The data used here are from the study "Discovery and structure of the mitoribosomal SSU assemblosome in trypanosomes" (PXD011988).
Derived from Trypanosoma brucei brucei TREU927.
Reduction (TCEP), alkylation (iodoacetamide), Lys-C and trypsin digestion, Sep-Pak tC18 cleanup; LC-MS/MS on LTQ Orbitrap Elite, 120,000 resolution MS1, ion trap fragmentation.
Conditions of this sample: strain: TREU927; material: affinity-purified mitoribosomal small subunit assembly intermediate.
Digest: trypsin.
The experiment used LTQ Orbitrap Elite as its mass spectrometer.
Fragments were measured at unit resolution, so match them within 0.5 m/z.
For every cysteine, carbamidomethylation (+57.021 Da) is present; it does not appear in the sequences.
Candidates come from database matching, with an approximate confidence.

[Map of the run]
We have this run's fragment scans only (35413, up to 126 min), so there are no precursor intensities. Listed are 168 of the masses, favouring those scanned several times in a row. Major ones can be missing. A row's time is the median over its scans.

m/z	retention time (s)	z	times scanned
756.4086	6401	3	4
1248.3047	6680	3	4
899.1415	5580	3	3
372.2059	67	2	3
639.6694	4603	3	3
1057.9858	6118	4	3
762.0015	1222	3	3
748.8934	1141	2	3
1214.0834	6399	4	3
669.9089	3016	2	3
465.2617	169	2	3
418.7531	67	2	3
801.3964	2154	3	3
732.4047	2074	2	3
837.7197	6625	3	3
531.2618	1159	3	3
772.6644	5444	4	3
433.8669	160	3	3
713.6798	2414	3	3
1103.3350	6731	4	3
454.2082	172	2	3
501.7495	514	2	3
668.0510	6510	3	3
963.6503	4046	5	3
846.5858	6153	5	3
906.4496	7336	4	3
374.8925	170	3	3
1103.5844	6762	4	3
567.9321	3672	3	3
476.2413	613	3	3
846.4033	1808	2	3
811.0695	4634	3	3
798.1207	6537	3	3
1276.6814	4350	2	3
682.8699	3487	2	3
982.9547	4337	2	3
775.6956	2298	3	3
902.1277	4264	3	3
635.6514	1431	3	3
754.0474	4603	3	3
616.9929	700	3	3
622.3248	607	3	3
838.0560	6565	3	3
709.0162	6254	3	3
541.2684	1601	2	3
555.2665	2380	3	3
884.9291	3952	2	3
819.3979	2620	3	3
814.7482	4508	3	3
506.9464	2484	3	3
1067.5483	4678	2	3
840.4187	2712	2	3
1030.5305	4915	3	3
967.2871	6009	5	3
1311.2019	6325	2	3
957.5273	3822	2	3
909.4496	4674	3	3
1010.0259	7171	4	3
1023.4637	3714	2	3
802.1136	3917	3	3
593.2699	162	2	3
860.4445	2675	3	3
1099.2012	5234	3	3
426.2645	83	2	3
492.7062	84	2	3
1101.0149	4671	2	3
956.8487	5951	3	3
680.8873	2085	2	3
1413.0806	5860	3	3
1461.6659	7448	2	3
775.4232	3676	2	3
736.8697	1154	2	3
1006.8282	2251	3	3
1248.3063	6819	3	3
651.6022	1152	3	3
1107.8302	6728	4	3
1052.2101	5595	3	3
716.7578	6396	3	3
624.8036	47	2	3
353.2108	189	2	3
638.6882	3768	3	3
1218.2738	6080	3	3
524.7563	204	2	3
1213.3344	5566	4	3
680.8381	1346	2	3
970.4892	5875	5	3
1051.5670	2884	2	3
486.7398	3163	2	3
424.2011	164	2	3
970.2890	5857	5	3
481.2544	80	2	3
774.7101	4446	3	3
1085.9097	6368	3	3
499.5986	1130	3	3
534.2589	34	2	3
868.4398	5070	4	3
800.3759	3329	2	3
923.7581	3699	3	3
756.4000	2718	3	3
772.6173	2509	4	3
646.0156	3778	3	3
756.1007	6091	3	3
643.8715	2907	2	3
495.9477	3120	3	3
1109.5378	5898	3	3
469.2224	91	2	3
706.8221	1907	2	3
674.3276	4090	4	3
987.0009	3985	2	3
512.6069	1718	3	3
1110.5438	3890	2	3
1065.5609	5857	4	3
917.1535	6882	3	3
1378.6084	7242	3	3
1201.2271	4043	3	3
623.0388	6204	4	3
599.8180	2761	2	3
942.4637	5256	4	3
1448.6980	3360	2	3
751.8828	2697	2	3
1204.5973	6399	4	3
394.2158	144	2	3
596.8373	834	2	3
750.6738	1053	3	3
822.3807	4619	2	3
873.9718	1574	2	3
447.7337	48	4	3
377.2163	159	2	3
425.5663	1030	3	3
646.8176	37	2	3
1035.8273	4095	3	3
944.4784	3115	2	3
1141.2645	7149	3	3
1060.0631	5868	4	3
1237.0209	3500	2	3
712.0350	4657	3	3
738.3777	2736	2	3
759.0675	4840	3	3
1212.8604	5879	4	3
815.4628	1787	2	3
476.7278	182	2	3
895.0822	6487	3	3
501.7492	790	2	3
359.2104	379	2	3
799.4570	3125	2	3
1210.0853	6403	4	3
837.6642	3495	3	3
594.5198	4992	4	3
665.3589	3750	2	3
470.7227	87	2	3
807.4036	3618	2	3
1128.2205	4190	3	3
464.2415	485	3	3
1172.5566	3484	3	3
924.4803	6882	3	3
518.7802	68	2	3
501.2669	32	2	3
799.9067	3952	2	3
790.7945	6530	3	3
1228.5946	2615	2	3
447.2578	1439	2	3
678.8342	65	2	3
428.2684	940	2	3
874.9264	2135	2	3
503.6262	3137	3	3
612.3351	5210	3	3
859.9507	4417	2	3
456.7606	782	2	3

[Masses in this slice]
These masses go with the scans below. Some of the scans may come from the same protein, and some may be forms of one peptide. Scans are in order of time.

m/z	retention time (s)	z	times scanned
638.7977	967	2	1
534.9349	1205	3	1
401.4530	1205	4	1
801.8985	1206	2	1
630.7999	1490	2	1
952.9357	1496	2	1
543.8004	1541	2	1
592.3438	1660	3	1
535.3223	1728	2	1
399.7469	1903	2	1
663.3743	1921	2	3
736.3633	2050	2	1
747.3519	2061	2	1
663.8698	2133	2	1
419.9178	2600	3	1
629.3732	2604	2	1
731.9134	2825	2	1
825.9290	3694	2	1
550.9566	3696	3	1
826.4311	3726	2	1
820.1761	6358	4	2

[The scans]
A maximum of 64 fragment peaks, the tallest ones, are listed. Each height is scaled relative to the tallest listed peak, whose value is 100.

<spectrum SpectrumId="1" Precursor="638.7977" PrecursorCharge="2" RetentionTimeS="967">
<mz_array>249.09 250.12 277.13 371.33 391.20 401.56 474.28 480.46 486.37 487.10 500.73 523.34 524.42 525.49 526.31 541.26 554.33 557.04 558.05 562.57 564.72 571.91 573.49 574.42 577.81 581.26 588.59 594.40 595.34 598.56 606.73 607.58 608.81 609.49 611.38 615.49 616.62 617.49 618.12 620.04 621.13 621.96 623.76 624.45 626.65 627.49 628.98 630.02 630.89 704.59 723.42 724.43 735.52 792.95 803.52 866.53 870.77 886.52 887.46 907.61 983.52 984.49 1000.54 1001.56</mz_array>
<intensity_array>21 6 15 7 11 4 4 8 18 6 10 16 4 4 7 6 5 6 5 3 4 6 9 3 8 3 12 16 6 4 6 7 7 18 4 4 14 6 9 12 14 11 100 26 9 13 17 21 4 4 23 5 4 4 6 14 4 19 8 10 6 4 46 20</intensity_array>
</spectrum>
Candidate: YLNYENSM[+15.9949]VK
Chance of being right: 99%
From: Uncharacterized protein (Tb11.02.5670, Q384N9)
Explained peaks: b2 = 277.13; b3 = 391.20; y4 = 480.46; y8^2 = 500.73; a4 = 526.31; b4 = 554.33; y5 = 594.40; y5 13C = 595.34; p-18^2 = 630.02; y6 = 723.42; y6 13C = 724.43; b7-18 = 866.53; y7 = 886.52; y7 13C = 887.46; y8-17 = 983.52; y8-17 13C = 984.49; y8 = 1000.54; y8 13C = 1001.56

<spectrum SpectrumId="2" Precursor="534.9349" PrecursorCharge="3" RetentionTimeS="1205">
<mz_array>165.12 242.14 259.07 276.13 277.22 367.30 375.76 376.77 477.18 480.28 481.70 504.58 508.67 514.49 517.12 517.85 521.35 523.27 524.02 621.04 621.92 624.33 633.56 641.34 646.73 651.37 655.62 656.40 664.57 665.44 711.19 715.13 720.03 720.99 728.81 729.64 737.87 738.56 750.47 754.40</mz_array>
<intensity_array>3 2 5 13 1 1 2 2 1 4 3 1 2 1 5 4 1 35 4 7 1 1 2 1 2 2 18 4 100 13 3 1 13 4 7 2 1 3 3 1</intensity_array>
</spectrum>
Candidate: FQSYDLVVEHTHK
Chance of being right: 99%
From: Uncharacterized protein (Tb11.02.5670, Q384N9)
Explained peaks: b2-17 = 259.07; b2 = 276.13; y8^2 = 481.70; y10^2 = 621.04; y11-18^2 = 655.62; y11^2 = 664.57; b12-18^2 or y12-17^2 = 720.03; y6 = 750.47

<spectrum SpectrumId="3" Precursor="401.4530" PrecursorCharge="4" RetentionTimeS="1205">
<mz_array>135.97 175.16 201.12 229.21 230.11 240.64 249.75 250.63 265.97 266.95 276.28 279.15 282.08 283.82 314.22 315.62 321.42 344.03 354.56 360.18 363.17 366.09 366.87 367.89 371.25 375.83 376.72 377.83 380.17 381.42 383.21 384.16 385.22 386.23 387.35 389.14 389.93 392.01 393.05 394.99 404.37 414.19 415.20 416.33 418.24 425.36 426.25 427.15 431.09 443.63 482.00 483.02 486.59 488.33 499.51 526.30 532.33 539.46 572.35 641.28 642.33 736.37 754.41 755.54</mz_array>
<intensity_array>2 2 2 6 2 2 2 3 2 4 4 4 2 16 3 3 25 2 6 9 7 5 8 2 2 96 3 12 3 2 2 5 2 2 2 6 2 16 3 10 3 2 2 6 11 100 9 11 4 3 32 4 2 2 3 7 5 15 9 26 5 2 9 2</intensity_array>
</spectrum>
Candidate: FQSYDLVVEHTHK
Chance of being right: 99%
From: Uncharacterized protein (Tb11.02.5670, Q384N9)
Explained peaks: b2 = 276.28; y7^3 = 283.82; y9^3 = 360.18; b3 = 363.17; y6-18^2 = 366.87; y6^2 = 375.83; b6^2 = 377.83; b7-18^2 = 418.24; y7^2 = 425.36; b7^2 = 427.15; y8^2 = 482.00; b4 = 526.30; y9^2 = 539.46; b5 = 641.28; b5 13C = 642.33; b6 = 754.41; b6 13C = 755.54

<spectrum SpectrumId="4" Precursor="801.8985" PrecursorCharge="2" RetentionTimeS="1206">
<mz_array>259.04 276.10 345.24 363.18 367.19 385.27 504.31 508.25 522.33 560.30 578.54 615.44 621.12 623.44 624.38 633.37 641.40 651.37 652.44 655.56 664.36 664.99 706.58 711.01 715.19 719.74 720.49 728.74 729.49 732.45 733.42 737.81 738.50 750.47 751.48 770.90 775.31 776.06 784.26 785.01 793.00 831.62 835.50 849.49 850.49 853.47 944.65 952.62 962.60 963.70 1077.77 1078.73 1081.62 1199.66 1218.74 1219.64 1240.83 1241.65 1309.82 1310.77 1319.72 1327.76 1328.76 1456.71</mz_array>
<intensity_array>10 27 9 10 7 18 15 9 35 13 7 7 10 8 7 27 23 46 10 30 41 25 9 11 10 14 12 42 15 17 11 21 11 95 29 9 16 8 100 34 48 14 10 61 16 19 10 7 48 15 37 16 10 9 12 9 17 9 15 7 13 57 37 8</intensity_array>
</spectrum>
The same neutral mass as scan 2, at another charge and at about the same time. The peaks in common include scan 2's b2, y6, y10^2 and y11^2.
Candidate: FQSYDLVVEHTHK
Chance of being right: 99%
From: Uncharacterized protein (Tb11.02.5670, Q384N9)
Explained peaks: b2 = 276.10; b3-18 = 345.24; b3 = 363.18; y3 = 385.27; y4-18 = 504.31; b4-18 = 508.25; y4 = 522.33; y10^2 = 621.12; b5-18 = 623.44; y5-18 = 633.37; b5 = 641.40; y5 = 651.37; y5 13C = 652.44; y11-18^2 = 655.56; y11^2 = 664.36; y12^2 or b12^2 = 728.74; y6-18 = 732.45; y6 = 750.47; y6 13C = 751.48; p-18^2 = 793.00; b7-18 = 835.50; y7 = 849.49; y7 13C = 850.49; b7 = 853.47; b8 = 952.62; y8 = 962.60; y8 13C = 963.70; y9 = 1077.77; y9 13C = 1078.73; b9 = 1081.62; b10 = 1218.74; b10 13C = 1219.64; y10 = 1240.83; y10 13C = 1241.65; b11 = 1319.72; y11 = 1327.76; y11 13C = 1328.76; b12 = 1456.71

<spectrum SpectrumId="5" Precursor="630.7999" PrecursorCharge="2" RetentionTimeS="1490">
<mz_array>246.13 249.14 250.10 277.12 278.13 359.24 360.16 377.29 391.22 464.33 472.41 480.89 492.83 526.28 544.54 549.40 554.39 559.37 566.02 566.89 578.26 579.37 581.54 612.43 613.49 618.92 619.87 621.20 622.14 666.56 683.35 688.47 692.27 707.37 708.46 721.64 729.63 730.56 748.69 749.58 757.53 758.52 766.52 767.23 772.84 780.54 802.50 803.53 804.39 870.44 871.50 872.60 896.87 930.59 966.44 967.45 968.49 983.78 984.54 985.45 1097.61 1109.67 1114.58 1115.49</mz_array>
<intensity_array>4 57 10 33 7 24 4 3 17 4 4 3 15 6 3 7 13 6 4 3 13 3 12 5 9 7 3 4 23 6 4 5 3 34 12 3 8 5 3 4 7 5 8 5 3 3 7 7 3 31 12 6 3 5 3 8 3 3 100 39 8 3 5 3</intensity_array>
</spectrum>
Compared with scan 1, this peptide measures about 16.00 Da lighter. The peaks in common include that scan's b2, b3 and b4. Moved by the same mass: scan 1's y4 to 464.33, y5 to 578.26, y6 to 707.37, y7 to 870.44, y8 to 984.54.
Candidate: YLNYENSMVK
Chance of being right: 99%
From: Uncharacterized protein (Tb11.02.5670, Q384N9)
Explained peaks: y2 = 246.13; a2 = 249.14; b2 = 277.12; y3-18 = 359.24; y3 = 377.29; b3 = 391.22; y4 = 464.33; y8^2 = 492.83; a4 = 526.28; b4 = 554.39; y5 = 578.26; y5 13C = 579.37; p-18^2 = 622.14; b5 = 683.35; y6 = 707.37; y6 13C = 708.46; y7 = 870.44; y7 13C = 871.50; y8-18 = 966.44; y8-17 = 967.45; y8-17 13C = 968.49; y8 = 984.54; y8 13C = 985.45; b9 = 1114.58; b9 13C = 1115.49

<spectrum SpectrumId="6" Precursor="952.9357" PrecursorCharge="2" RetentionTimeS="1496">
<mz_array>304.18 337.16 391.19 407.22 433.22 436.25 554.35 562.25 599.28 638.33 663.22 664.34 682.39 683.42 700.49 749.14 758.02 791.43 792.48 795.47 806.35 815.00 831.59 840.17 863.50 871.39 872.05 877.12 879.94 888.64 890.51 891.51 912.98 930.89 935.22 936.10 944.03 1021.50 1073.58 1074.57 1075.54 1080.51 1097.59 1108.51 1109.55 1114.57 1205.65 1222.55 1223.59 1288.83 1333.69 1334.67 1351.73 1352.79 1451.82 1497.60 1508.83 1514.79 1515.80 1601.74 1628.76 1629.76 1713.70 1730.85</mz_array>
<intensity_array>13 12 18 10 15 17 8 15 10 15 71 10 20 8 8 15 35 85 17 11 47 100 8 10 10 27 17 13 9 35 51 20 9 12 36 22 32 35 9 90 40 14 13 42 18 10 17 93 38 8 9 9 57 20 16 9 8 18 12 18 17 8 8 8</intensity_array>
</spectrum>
Relative to scan 5, the neutral mass is about 644.27 Da heavier. The peaks in common include that scan's b3, b4 and b9. Shifted by that mass: scan 5's y2 to 890.51 (y7 here), y3 to 1021.50 (y8 here), y4 to 1108.51 (y9 here), y5 to 1222.55 (y10 here), y6 to 1351.73 (y11 here).
Candidate: YLNYENSMVKTEEER
Chance of being right: 99%
From: Uncharacterized protein (Tb11.02.5670, Q384N9)
Explained peaks: y2 = 304.18; b3 = 391.19; y3 = 433.22; b4 = 554.35; y4 = 562.25; y5 = 663.22; y5 13C = 664.34; y12^2 = 758.02; y6 = 791.43; y6 13C = 792.48; y13^2 = 815.00; y14^2 = 871.39; y7 = 890.51; y7 13C = 891.51; p-18^2 = 944.03; y8 = 1021.50; y9 = 1108.51; y9 13C = 1109.55; b9 = 1114.57; y10-17 = 1205.65; y10 = 1222.55; y10 13C = 1223.59; y11-18 = 1333.69; y11-17 = 1334.67; y11 = 1351.73; y11 13C = 1352.79; y12-17 = 1497.60; y12 = 1514.79; y12 13C = 1515.80; b13 = 1601.74; y13 = 1628.76; y13 13C = 1629.76; b14-17 = 1713.70; b14 = 1730.85

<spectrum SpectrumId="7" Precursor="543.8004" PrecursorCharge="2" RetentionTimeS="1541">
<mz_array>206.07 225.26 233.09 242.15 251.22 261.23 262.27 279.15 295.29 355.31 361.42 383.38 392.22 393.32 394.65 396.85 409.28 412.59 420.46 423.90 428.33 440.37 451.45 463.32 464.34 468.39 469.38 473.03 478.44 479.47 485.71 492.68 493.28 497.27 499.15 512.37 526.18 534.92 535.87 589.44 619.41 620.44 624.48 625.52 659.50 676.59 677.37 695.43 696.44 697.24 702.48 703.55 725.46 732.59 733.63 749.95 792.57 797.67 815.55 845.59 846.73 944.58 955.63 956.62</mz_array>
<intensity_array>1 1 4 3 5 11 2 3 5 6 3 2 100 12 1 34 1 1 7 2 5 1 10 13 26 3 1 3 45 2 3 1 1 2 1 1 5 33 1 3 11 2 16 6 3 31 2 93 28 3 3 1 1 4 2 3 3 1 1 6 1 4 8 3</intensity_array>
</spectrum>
Candidate: AAERPVAPYL
Chance of being right: 99%
From: Uncharacterized protein (Tb11.02.5670, Q384N9)
Explained peaks: y2 = 295.29; y3 = 392.22; y3 13C = 393.32; b8^2 = 396.85; b4 = 428.33; y4 = 463.32; y8^2 = 473.03; b9^2 = 478.44; p-18^2 = 534.92; b6 = 624.48; b6 13C = 625.52; y6 = 659.50; b7 = 695.43; b7 13C = 696.44; b8 = 792.57; y8 = 944.58; b9 = 955.63; b9 13C = 956.62

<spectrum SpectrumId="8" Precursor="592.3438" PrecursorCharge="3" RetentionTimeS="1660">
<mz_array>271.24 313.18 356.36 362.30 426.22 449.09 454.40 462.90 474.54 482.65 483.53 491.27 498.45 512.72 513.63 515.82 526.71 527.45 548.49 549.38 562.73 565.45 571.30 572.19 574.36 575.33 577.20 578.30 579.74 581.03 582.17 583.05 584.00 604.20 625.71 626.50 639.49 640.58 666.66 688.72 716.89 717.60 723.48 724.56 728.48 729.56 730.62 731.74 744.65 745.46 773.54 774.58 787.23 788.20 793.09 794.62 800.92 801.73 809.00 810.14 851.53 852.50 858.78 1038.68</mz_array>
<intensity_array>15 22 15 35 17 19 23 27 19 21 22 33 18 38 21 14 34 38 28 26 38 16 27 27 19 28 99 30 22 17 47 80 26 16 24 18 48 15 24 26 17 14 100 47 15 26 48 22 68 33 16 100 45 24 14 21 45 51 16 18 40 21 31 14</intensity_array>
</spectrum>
Candidate: RRSPQLWGAPGAPIIR
Chance of being right: 99%
From: Uncharacterized protein (Tb11.02.5670, Q384N9)
Explained peaks: y2-17 = 271.24; b2 = 313.18; y7^2 = 362.30; y9^2 = 426.22; b7^2 = 462.90; b8^2 = 491.27; y4 = 498.45; b9^2 = 526.71; b10^2 = 575.33; b11^2 = 604.20; b12^2 = 639.49; y13^2 = 688.72; y7 = 723.48; y7 13C = 724.56; b14^2 = 744.65; y8 = 794.62; b15^2 = 800.92; y15^2 = 810.14; y9 = 851.53; y9 13C = 852.50

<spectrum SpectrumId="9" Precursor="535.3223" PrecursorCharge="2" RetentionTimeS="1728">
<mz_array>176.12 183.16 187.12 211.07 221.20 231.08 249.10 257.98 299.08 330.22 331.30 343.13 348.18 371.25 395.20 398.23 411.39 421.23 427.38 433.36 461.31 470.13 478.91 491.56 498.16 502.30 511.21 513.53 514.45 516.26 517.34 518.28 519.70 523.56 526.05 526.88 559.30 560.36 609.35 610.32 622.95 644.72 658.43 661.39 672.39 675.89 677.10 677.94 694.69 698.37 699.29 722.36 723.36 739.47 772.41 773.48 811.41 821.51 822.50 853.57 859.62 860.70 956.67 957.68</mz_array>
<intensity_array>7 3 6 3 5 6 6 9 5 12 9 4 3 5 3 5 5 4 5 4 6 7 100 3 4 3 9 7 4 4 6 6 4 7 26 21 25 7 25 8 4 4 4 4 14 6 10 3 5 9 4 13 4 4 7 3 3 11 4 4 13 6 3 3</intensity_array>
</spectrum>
Candidate: not identified

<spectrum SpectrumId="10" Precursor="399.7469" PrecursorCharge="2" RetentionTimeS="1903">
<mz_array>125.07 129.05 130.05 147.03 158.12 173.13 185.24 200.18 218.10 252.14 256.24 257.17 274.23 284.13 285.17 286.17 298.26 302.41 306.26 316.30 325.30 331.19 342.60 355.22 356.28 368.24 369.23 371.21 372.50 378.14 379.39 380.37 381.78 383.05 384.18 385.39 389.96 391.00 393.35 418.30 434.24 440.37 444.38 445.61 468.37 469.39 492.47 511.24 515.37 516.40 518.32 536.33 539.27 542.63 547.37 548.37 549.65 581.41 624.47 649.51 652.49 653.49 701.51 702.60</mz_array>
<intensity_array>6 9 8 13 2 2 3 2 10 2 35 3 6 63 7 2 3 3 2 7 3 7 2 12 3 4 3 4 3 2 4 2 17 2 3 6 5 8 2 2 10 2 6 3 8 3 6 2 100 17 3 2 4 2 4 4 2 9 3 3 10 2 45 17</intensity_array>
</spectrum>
Candidate: PWALLAK
Chance of being right: 99%
From: Uncharacterized protein (Tb11.02.5670, Q384N9)
Explained peaks: y1-18 = 129.05; y1 = 147.03; y2-18 = 200.18; y2 = 218.10; a2 = 256.24; b2 = 284.13; y3 = 331.19; b3 = 355.22; b3 13C = 356.28; p-18^2 = 391.00; y4 = 444.38; b4 = 468.37; b4 13C = 469.39; y5 = 515.37; y5 13C = 516.40; b5 = 581.41; a6 = 624.47; b6 = 652.49; b6 13C = 653.49; y6 = 701.51; y6 13C = 702.60

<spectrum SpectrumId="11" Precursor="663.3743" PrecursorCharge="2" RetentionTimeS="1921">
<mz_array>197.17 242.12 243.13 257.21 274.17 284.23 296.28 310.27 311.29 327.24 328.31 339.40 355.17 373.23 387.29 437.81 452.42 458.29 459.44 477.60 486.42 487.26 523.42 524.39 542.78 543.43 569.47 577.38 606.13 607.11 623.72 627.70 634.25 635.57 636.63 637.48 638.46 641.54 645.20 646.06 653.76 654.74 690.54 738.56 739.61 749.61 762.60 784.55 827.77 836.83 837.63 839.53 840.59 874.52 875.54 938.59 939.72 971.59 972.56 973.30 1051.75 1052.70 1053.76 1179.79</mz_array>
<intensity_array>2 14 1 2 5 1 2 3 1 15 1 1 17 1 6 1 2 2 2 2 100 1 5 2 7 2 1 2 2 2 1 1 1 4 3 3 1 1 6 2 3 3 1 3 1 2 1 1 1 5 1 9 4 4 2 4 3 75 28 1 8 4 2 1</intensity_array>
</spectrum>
Candidate: AGLLPPSLTQNSK
Chance of being right: 99%
From: Uncharacterized protein (Tb11.02.5670, Q384N9)
Explained peaks: b3 = 242.12; a4 = 327.24; b4 = 355.17; y9^2 = 486.42; y10^2 = 542.78; y5 = 577.38; y8 = 874.52; y8 13C = 875.54; y9 = 971.59; y9 13C = 972.56

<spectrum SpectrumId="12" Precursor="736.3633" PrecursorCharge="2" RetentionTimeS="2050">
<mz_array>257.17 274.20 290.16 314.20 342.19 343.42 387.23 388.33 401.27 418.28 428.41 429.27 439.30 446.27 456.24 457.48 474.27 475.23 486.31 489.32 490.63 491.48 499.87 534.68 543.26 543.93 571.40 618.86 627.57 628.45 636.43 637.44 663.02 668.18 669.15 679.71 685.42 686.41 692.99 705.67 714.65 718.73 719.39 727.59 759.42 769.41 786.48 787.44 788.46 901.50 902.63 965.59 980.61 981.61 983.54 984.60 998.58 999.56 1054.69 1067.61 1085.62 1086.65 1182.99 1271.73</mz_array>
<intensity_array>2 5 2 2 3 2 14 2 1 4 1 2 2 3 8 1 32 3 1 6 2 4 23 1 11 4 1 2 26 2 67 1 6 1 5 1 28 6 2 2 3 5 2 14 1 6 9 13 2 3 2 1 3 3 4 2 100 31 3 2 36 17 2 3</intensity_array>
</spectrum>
Candidate: SLWSPDTPVAQDR
Chance of being right: 99%
From: Uncharacterized protein (Tb11.02.5670, Q384N9)
Explained peaks: b3 = 387.23; b3 13C = 388.33; y3 = 418.28; a4 = 446.27; b4-18 = 456.24; b4 = 474.27; b4 13C = 475.23; y4 = 489.32; y9^2 = 499.87; a5 or y10^2 = 543.26; y11-18^2 = 627.57; y11^2 = 636.43; y6 = 685.42; b6 = 686.41; y12^2 = 692.99; p-18^2 = 727.59; y7 = 786.48; b7 = 787.44; b7 13C = 788.46; y8 = 901.50; y8 13C = 902.63; b9-18 = 965.59; y9-18 = 980.61; b9 = 983.54; b9 13C = 984.60; y9 = 998.58; y9 13C = 999.56; b10 = 1054.69; y10 = 1085.62; y10 13C = 1086.65; y11 = 1271.73

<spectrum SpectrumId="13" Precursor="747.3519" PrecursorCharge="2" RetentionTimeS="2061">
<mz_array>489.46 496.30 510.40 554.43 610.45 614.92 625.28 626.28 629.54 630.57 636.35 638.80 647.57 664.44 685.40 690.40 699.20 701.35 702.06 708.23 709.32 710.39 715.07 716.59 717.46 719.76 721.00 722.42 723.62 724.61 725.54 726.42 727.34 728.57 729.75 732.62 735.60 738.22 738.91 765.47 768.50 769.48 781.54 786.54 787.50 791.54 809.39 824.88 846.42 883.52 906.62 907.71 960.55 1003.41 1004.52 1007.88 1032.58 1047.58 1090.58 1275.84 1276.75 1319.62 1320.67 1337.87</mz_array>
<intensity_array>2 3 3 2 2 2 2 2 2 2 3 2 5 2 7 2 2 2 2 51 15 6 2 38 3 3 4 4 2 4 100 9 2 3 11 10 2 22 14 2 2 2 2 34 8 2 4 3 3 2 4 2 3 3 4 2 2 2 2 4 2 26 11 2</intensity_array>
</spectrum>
Against scan 12, the neutral mass is about 21.98 Da heavier. The peaks in common include that scan's y4, y6 and y7. Shifted by that mass, divided by the ion's charge: that scan's b6 to 708.23, b7 to 809.39, y11^2 to 647.57.
Candidate: SLWSPDTPVAQDR plus a sodium ion in place of a proton (+21.982 Da), site not determined
Chance of being right: 90%
From: Uncharacterized protein (Tb11.02.5670, Q384N9)
Explained peaks: y4 = 489.46; y11^2 = 647.57; y6 = 685.40; b6 = 708.23; b6 13C = 709.32; p-18^2 = 738.22; y7-18 = 768.50; y7 = 786.54; y7 13C = 787.50; b7 = 809.39; y9-17 = 1003.41; b12 = 1319.62; b12 13C = 1320.67

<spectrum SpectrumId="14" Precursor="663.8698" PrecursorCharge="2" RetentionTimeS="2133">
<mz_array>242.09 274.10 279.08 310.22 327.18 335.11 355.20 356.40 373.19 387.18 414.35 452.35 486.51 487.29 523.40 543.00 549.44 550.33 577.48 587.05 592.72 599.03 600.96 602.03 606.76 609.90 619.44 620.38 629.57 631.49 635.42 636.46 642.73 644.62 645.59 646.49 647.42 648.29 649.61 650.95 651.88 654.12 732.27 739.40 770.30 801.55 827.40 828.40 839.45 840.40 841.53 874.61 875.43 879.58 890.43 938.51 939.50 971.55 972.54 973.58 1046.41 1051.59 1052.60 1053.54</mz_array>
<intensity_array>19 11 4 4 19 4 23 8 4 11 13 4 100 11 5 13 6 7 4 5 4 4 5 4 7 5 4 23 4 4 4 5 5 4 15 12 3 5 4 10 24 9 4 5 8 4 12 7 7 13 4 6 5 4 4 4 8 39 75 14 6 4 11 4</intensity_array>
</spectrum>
Candidate: AGLLPPSLTQNSK via the M+1 peak
Chance of being right: 25%
Alternative assignments: AGLLPPSLTQN[+0.9840]SK [5%]
From: Uncharacterized protein (Tb11.02.5670, Q384N9), if the peptide is right
Explained peaks under the best match: b3 = 242.09; a4 = 327.18; b4 = 355.20; b5 = 452.35; y9^2 = 486.51; y10^2 = 543.00; b6 = 549.44; b7 = 636.46; p-18^2 = 654.12; y9 = 971.55

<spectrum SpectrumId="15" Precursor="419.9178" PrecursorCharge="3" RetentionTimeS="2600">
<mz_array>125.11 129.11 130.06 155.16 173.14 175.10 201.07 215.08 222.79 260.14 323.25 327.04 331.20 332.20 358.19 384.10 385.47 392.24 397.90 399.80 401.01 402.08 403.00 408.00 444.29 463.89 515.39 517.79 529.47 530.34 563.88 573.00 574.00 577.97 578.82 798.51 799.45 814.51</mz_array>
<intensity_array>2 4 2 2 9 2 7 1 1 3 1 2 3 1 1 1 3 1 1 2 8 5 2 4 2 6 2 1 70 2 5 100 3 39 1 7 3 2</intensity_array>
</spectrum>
Candidate: LSMKPWALLAK
Chance of being right: 99%
From: Uncharacterized protein (Tb11.02.5670, Q384N9)
Explained peaks: y1-18 = 129.11; a2 = 173.14; y3 = 331.20; y4 = 444.29; y8^2 = 463.89; y9^2 = 529.47; y10-18^2 = 563.88; y10^2 = 573.00; y7 = 798.51; y7 13C = 799.45

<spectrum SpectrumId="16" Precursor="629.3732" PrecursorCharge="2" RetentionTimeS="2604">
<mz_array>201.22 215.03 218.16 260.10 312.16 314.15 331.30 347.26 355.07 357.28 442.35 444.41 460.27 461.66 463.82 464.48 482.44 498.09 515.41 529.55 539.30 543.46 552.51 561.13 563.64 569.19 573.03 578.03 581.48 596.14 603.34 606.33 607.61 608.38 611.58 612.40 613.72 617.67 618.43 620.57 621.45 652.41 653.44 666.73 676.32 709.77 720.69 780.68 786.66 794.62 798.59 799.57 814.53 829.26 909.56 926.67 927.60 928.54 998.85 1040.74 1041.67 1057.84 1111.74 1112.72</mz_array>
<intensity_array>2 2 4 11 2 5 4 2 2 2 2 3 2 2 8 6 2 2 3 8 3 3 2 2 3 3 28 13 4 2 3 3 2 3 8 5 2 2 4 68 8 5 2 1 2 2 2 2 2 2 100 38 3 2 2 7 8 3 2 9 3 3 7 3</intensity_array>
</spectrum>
The same neutral mass as scan 15, at another charge and at about the same time. Shared peaks include scan 15's y3, y4, y7, y8^2, y9^2 and y10^2.
Candidate: LSMKPWALLAK
Chance of being right: 99%
From: Uncharacterized protein (Tb11.02.5670, Q384N9)
Explained peaks: y2 = 218.16; b3-18 = 314.15; y3 = 331.30; b4-18 = 442.35; y4 = 444.41; y8^2 = 463.82; y5 = 515.41; y9^2 = 529.55; b5-18 = 539.30; y10^2 = 573.03; p-18^2 = 620.57; y7 = 798.59; y7 13C = 799.57; b7 = 814.53; y8 = 926.67; b8 = 927.60; b8 13C = 928.54; b9 = 1040.74; b9 13C = 1041.67; y9 = 1057.84; b10 = 1111.74; b10 13C = 1112.72

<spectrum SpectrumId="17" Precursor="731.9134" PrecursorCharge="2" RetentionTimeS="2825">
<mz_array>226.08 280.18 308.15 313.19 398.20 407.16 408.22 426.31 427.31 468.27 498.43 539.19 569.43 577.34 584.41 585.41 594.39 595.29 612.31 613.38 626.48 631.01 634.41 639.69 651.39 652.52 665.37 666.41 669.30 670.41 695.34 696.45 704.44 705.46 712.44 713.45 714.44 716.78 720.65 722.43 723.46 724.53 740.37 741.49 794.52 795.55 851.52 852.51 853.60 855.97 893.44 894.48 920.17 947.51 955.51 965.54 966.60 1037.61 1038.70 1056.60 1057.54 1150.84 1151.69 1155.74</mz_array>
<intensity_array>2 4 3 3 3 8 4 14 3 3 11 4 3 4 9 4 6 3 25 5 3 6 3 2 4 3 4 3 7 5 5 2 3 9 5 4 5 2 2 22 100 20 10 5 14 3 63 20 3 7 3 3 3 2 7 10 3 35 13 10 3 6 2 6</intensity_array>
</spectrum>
Compared with scan 8, the neutral mass is about 312.20 Da lighter. Recurring here: scan 8's y4, y7, y8 and y9.
Candidate: SPQLWGAPGAPIIR
Chance of being right: 99%
From: Uncharacterized protein (Tb11.02.5670, Q384N9)
Explained peaks: b3 = 313.19; b4 or y9^2 = 426.31; y4 = 498.43; y5 = 569.43; a5 = 584.41; b5-18 = 594.39; b5 = 612.31; b5 13C = 613.38; y6 = 626.48; b6-18 = 651.39; b6 = 669.30; y7-18 = 705.46; a7 = 712.44; b7-18 = 722.43; y7 = 723.46; y7 13C = 724.53; b7 = 740.37; b7 13C = 741.49; y8 = 794.52; y8 13C = 795.55; y9 = 851.52; y9 13C = 852.51; b9 = 894.48; b10-18 = 947.51; b10 = 965.54; b10 13C = 966.60; y10 = 1037.61; y10 13C = 1038.70; y11 = 1150.84; y11 13C = 1151.69

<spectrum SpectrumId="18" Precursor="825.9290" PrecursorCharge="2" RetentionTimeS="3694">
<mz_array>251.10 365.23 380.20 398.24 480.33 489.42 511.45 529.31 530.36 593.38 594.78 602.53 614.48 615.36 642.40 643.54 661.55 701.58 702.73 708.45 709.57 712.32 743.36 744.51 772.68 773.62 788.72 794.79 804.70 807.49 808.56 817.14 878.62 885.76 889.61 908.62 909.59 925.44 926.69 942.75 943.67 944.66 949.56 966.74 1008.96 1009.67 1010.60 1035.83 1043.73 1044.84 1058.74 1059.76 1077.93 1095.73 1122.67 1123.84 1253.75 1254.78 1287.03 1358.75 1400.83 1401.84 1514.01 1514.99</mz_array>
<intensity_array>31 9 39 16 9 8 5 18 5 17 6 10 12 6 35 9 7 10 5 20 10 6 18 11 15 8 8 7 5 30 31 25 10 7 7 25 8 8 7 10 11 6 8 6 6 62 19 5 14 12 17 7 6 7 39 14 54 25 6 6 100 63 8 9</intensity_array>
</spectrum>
Candidate: HLFMLTTVDIDAFK
Chance of being right: 99%
From: Uncharacterized protein (Tb11.02.5670, Q384N9)
Explained peaks: b2 = 251.10; y3 = 365.23; b3-18 = 380.20; b3 = 398.24; y4 = 480.33; b4-18 = 511.45; b4 = 529.31; b4 13C = 530.36; y5 = 593.38; a5 = 614.48; b5 = 642.40; b5 13C = 643.54; y6 = 708.45; y6 13C = 709.57; b6 = 743.36; b6 13C = 744.51; y7 = 807.49; p-18^2 = 817.14; y8 = 908.62; y8 13C = 909.59; b8 = 943.67; b8 13C = 944.66; y9 = 1009.67; y9 13C = 1010.60; b9 = 1058.74; b9 13C = 1059.76; y10 = 1122.67; y10 13C = 1123.84; y11 = 1253.75; y11 13C = 1254.78; y12 = 1400.83; y12 13C = 1401.84; y13 = 1514.01

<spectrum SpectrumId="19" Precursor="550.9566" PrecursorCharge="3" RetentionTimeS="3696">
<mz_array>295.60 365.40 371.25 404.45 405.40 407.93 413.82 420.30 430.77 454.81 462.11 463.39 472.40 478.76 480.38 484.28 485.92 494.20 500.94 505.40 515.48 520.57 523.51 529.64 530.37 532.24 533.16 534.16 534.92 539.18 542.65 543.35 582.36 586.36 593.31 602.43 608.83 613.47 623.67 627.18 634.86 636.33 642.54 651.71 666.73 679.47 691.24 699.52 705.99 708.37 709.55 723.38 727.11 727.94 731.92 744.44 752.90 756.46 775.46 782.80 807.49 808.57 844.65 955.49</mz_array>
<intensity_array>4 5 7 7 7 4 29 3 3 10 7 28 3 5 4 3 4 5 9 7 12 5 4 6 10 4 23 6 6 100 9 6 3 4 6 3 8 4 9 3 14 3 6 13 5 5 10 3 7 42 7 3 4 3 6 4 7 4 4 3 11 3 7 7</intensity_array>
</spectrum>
Same neutral mass as scan 18, in a different charge state and at about the same time. The peaks in common include that scan's b5, y3, y4, y5, y6 and y7.
Candidate: HLFMLTTVDIDAFK
Chance of being right: 99%
From: Uncharacterized protein (Tb11.02.5670, Q384N9)
Explained peaks: y3 = 365.40; b7-18^2 = 413.82; y8^2 = 454.81; b8-18^2 or y4-17 = 463.39; y4 = 480.38; y5 = 593.31; b11-18^2 = 634.86; b5 = 642.54; y6-17 = 691.24; y6 = 708.37; y6 13C = 709.55; y7 = 807.49; y7 13C = 808.57

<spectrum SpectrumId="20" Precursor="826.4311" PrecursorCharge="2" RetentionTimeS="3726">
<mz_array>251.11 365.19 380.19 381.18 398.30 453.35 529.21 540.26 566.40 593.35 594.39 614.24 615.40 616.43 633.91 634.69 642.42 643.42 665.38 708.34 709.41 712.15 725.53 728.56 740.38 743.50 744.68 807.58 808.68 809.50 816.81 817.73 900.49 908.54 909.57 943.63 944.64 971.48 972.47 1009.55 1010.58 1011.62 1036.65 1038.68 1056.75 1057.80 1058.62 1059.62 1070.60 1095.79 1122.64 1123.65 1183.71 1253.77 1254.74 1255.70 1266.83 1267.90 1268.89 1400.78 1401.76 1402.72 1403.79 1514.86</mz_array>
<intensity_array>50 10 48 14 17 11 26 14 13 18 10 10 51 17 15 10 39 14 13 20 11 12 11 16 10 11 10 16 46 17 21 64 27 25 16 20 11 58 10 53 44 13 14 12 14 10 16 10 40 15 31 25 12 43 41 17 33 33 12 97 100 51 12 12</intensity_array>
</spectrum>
Candidate: HLFMLTTVDIDAFK via the M+1 peak
Chance of being right: 99%
From: Uncharacterized protein (Tb11.02.5670, Q384N9)
Explained peaks: b2 = 251.11; y3 = 365.19; b3-18 = 380.19; b3-18 13C = 381.18; b3 = 398.30; b4 = 529.21; y5 = 593.35; b5 = 642.42; b5 13C = 643.42; y6 = 708.34; y6 13C = 709.41; b6-18 = 725.53; b6 = 743.50; y7 = 807.58; p-18^2 = 816.81; y8 = 908.54; y8 13C = 909.57; b8 = 943.63; b8 13C = 944.64; y9 = 1009.55; y9 13C = 1010.58; b9 = 1058.62; b9 13C = 1059.62; y10 = 1122.64; y10 13C = 1123.65; y11 = 1253.77; y11 13C = 1254.74; y12 = 1400.78; y12 13C = 1401.76

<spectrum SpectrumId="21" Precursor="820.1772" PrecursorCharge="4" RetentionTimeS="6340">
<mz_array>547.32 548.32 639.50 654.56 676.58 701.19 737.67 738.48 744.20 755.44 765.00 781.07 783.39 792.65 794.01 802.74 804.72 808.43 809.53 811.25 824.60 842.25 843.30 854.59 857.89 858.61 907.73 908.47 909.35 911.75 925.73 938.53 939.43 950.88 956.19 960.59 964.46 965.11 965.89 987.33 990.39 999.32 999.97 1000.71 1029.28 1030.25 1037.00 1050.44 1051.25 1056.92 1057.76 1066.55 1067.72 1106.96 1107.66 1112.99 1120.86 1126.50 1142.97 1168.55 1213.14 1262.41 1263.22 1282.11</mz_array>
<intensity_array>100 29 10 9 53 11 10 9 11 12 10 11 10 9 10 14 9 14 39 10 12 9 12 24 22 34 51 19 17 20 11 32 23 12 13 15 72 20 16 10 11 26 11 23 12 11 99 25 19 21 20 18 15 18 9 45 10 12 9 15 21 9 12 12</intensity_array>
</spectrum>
Candidate: not identified

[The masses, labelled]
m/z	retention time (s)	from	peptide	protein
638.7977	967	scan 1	YLNYENSM[+15.9949]VK	Uncharacterized protein (Q384N9)
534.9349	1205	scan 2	FQSYDLVVEHTHK	Uncharacterized protein (Q384N9)
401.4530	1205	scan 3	FQSYDLVVEHTHK	Uncharacterized protein (Q384N9)
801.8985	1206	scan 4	FQSYDLVVEHTHK	Uncharacterized protein (Q384N9)
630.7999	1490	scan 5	YLNYENSMVK	Uncharacterized protein (Q384N9)
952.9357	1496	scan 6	YLNYENSMVKTEEER	Uncharacterized protein (Q384N9)
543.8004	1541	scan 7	AAERPVAPYL	Uncharacterized protein (Q384N9)
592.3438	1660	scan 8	RRSPQLWGAPGAPIIR	Uncharacterized protein (Q384N9)
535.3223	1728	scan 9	unassigned	-
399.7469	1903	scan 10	PWALLAK	Uncharacterized protein (Q384N9)
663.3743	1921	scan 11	AGLLPPSLTQNSK	Uncharacterized protein (Q384N9)
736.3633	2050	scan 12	SLWSPDTPVAQDR	Uncharacterized protein (Q384N9)
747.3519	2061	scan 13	SLWSPDTPVAQDR + a sodium ion in place of a proton (+21.982 Da) (site open)	Uncharacterized protein (Q384N9)
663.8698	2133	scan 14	AGLLPPSLTQNSK via the M+1 peak (only a guess)	Uncharacterized protein (Q384N9), if the peptide is right
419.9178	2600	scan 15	LSMKPWALLAK	Uncharacterized protein (Q384N9)
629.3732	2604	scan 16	LSMKPWALLAK	Uncharacterized protein (Q384N9)
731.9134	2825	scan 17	SPQLWGAPGAPIIR	Uncharacterized protein (Q384N9)
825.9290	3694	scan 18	HLFMLTTVDIDAFK	Uncharacterized protein (Q384N9)
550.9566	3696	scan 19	HLFMLTTVDIDAFK	Uncharacterized protein (Q384N9)
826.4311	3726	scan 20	HLFMLTTVDIDAFK via the M+1 peak	Uncharacterized protein (Q384N9)
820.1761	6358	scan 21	unassigned	-

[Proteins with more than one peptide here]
- Scans 1, 2, 3, 4, 5, 6, 7, 8, 10, 11, 12, 13, 15, 16, 17, 18, 19 and 20: 11 peptides of Uncharacterized protein (Tb11.02.5670, Q384N9). These scans cover residues 15-30, 40-52, 74-100, 110-133 and 164-188 of its 188 residues. Scan 14 may belong here too.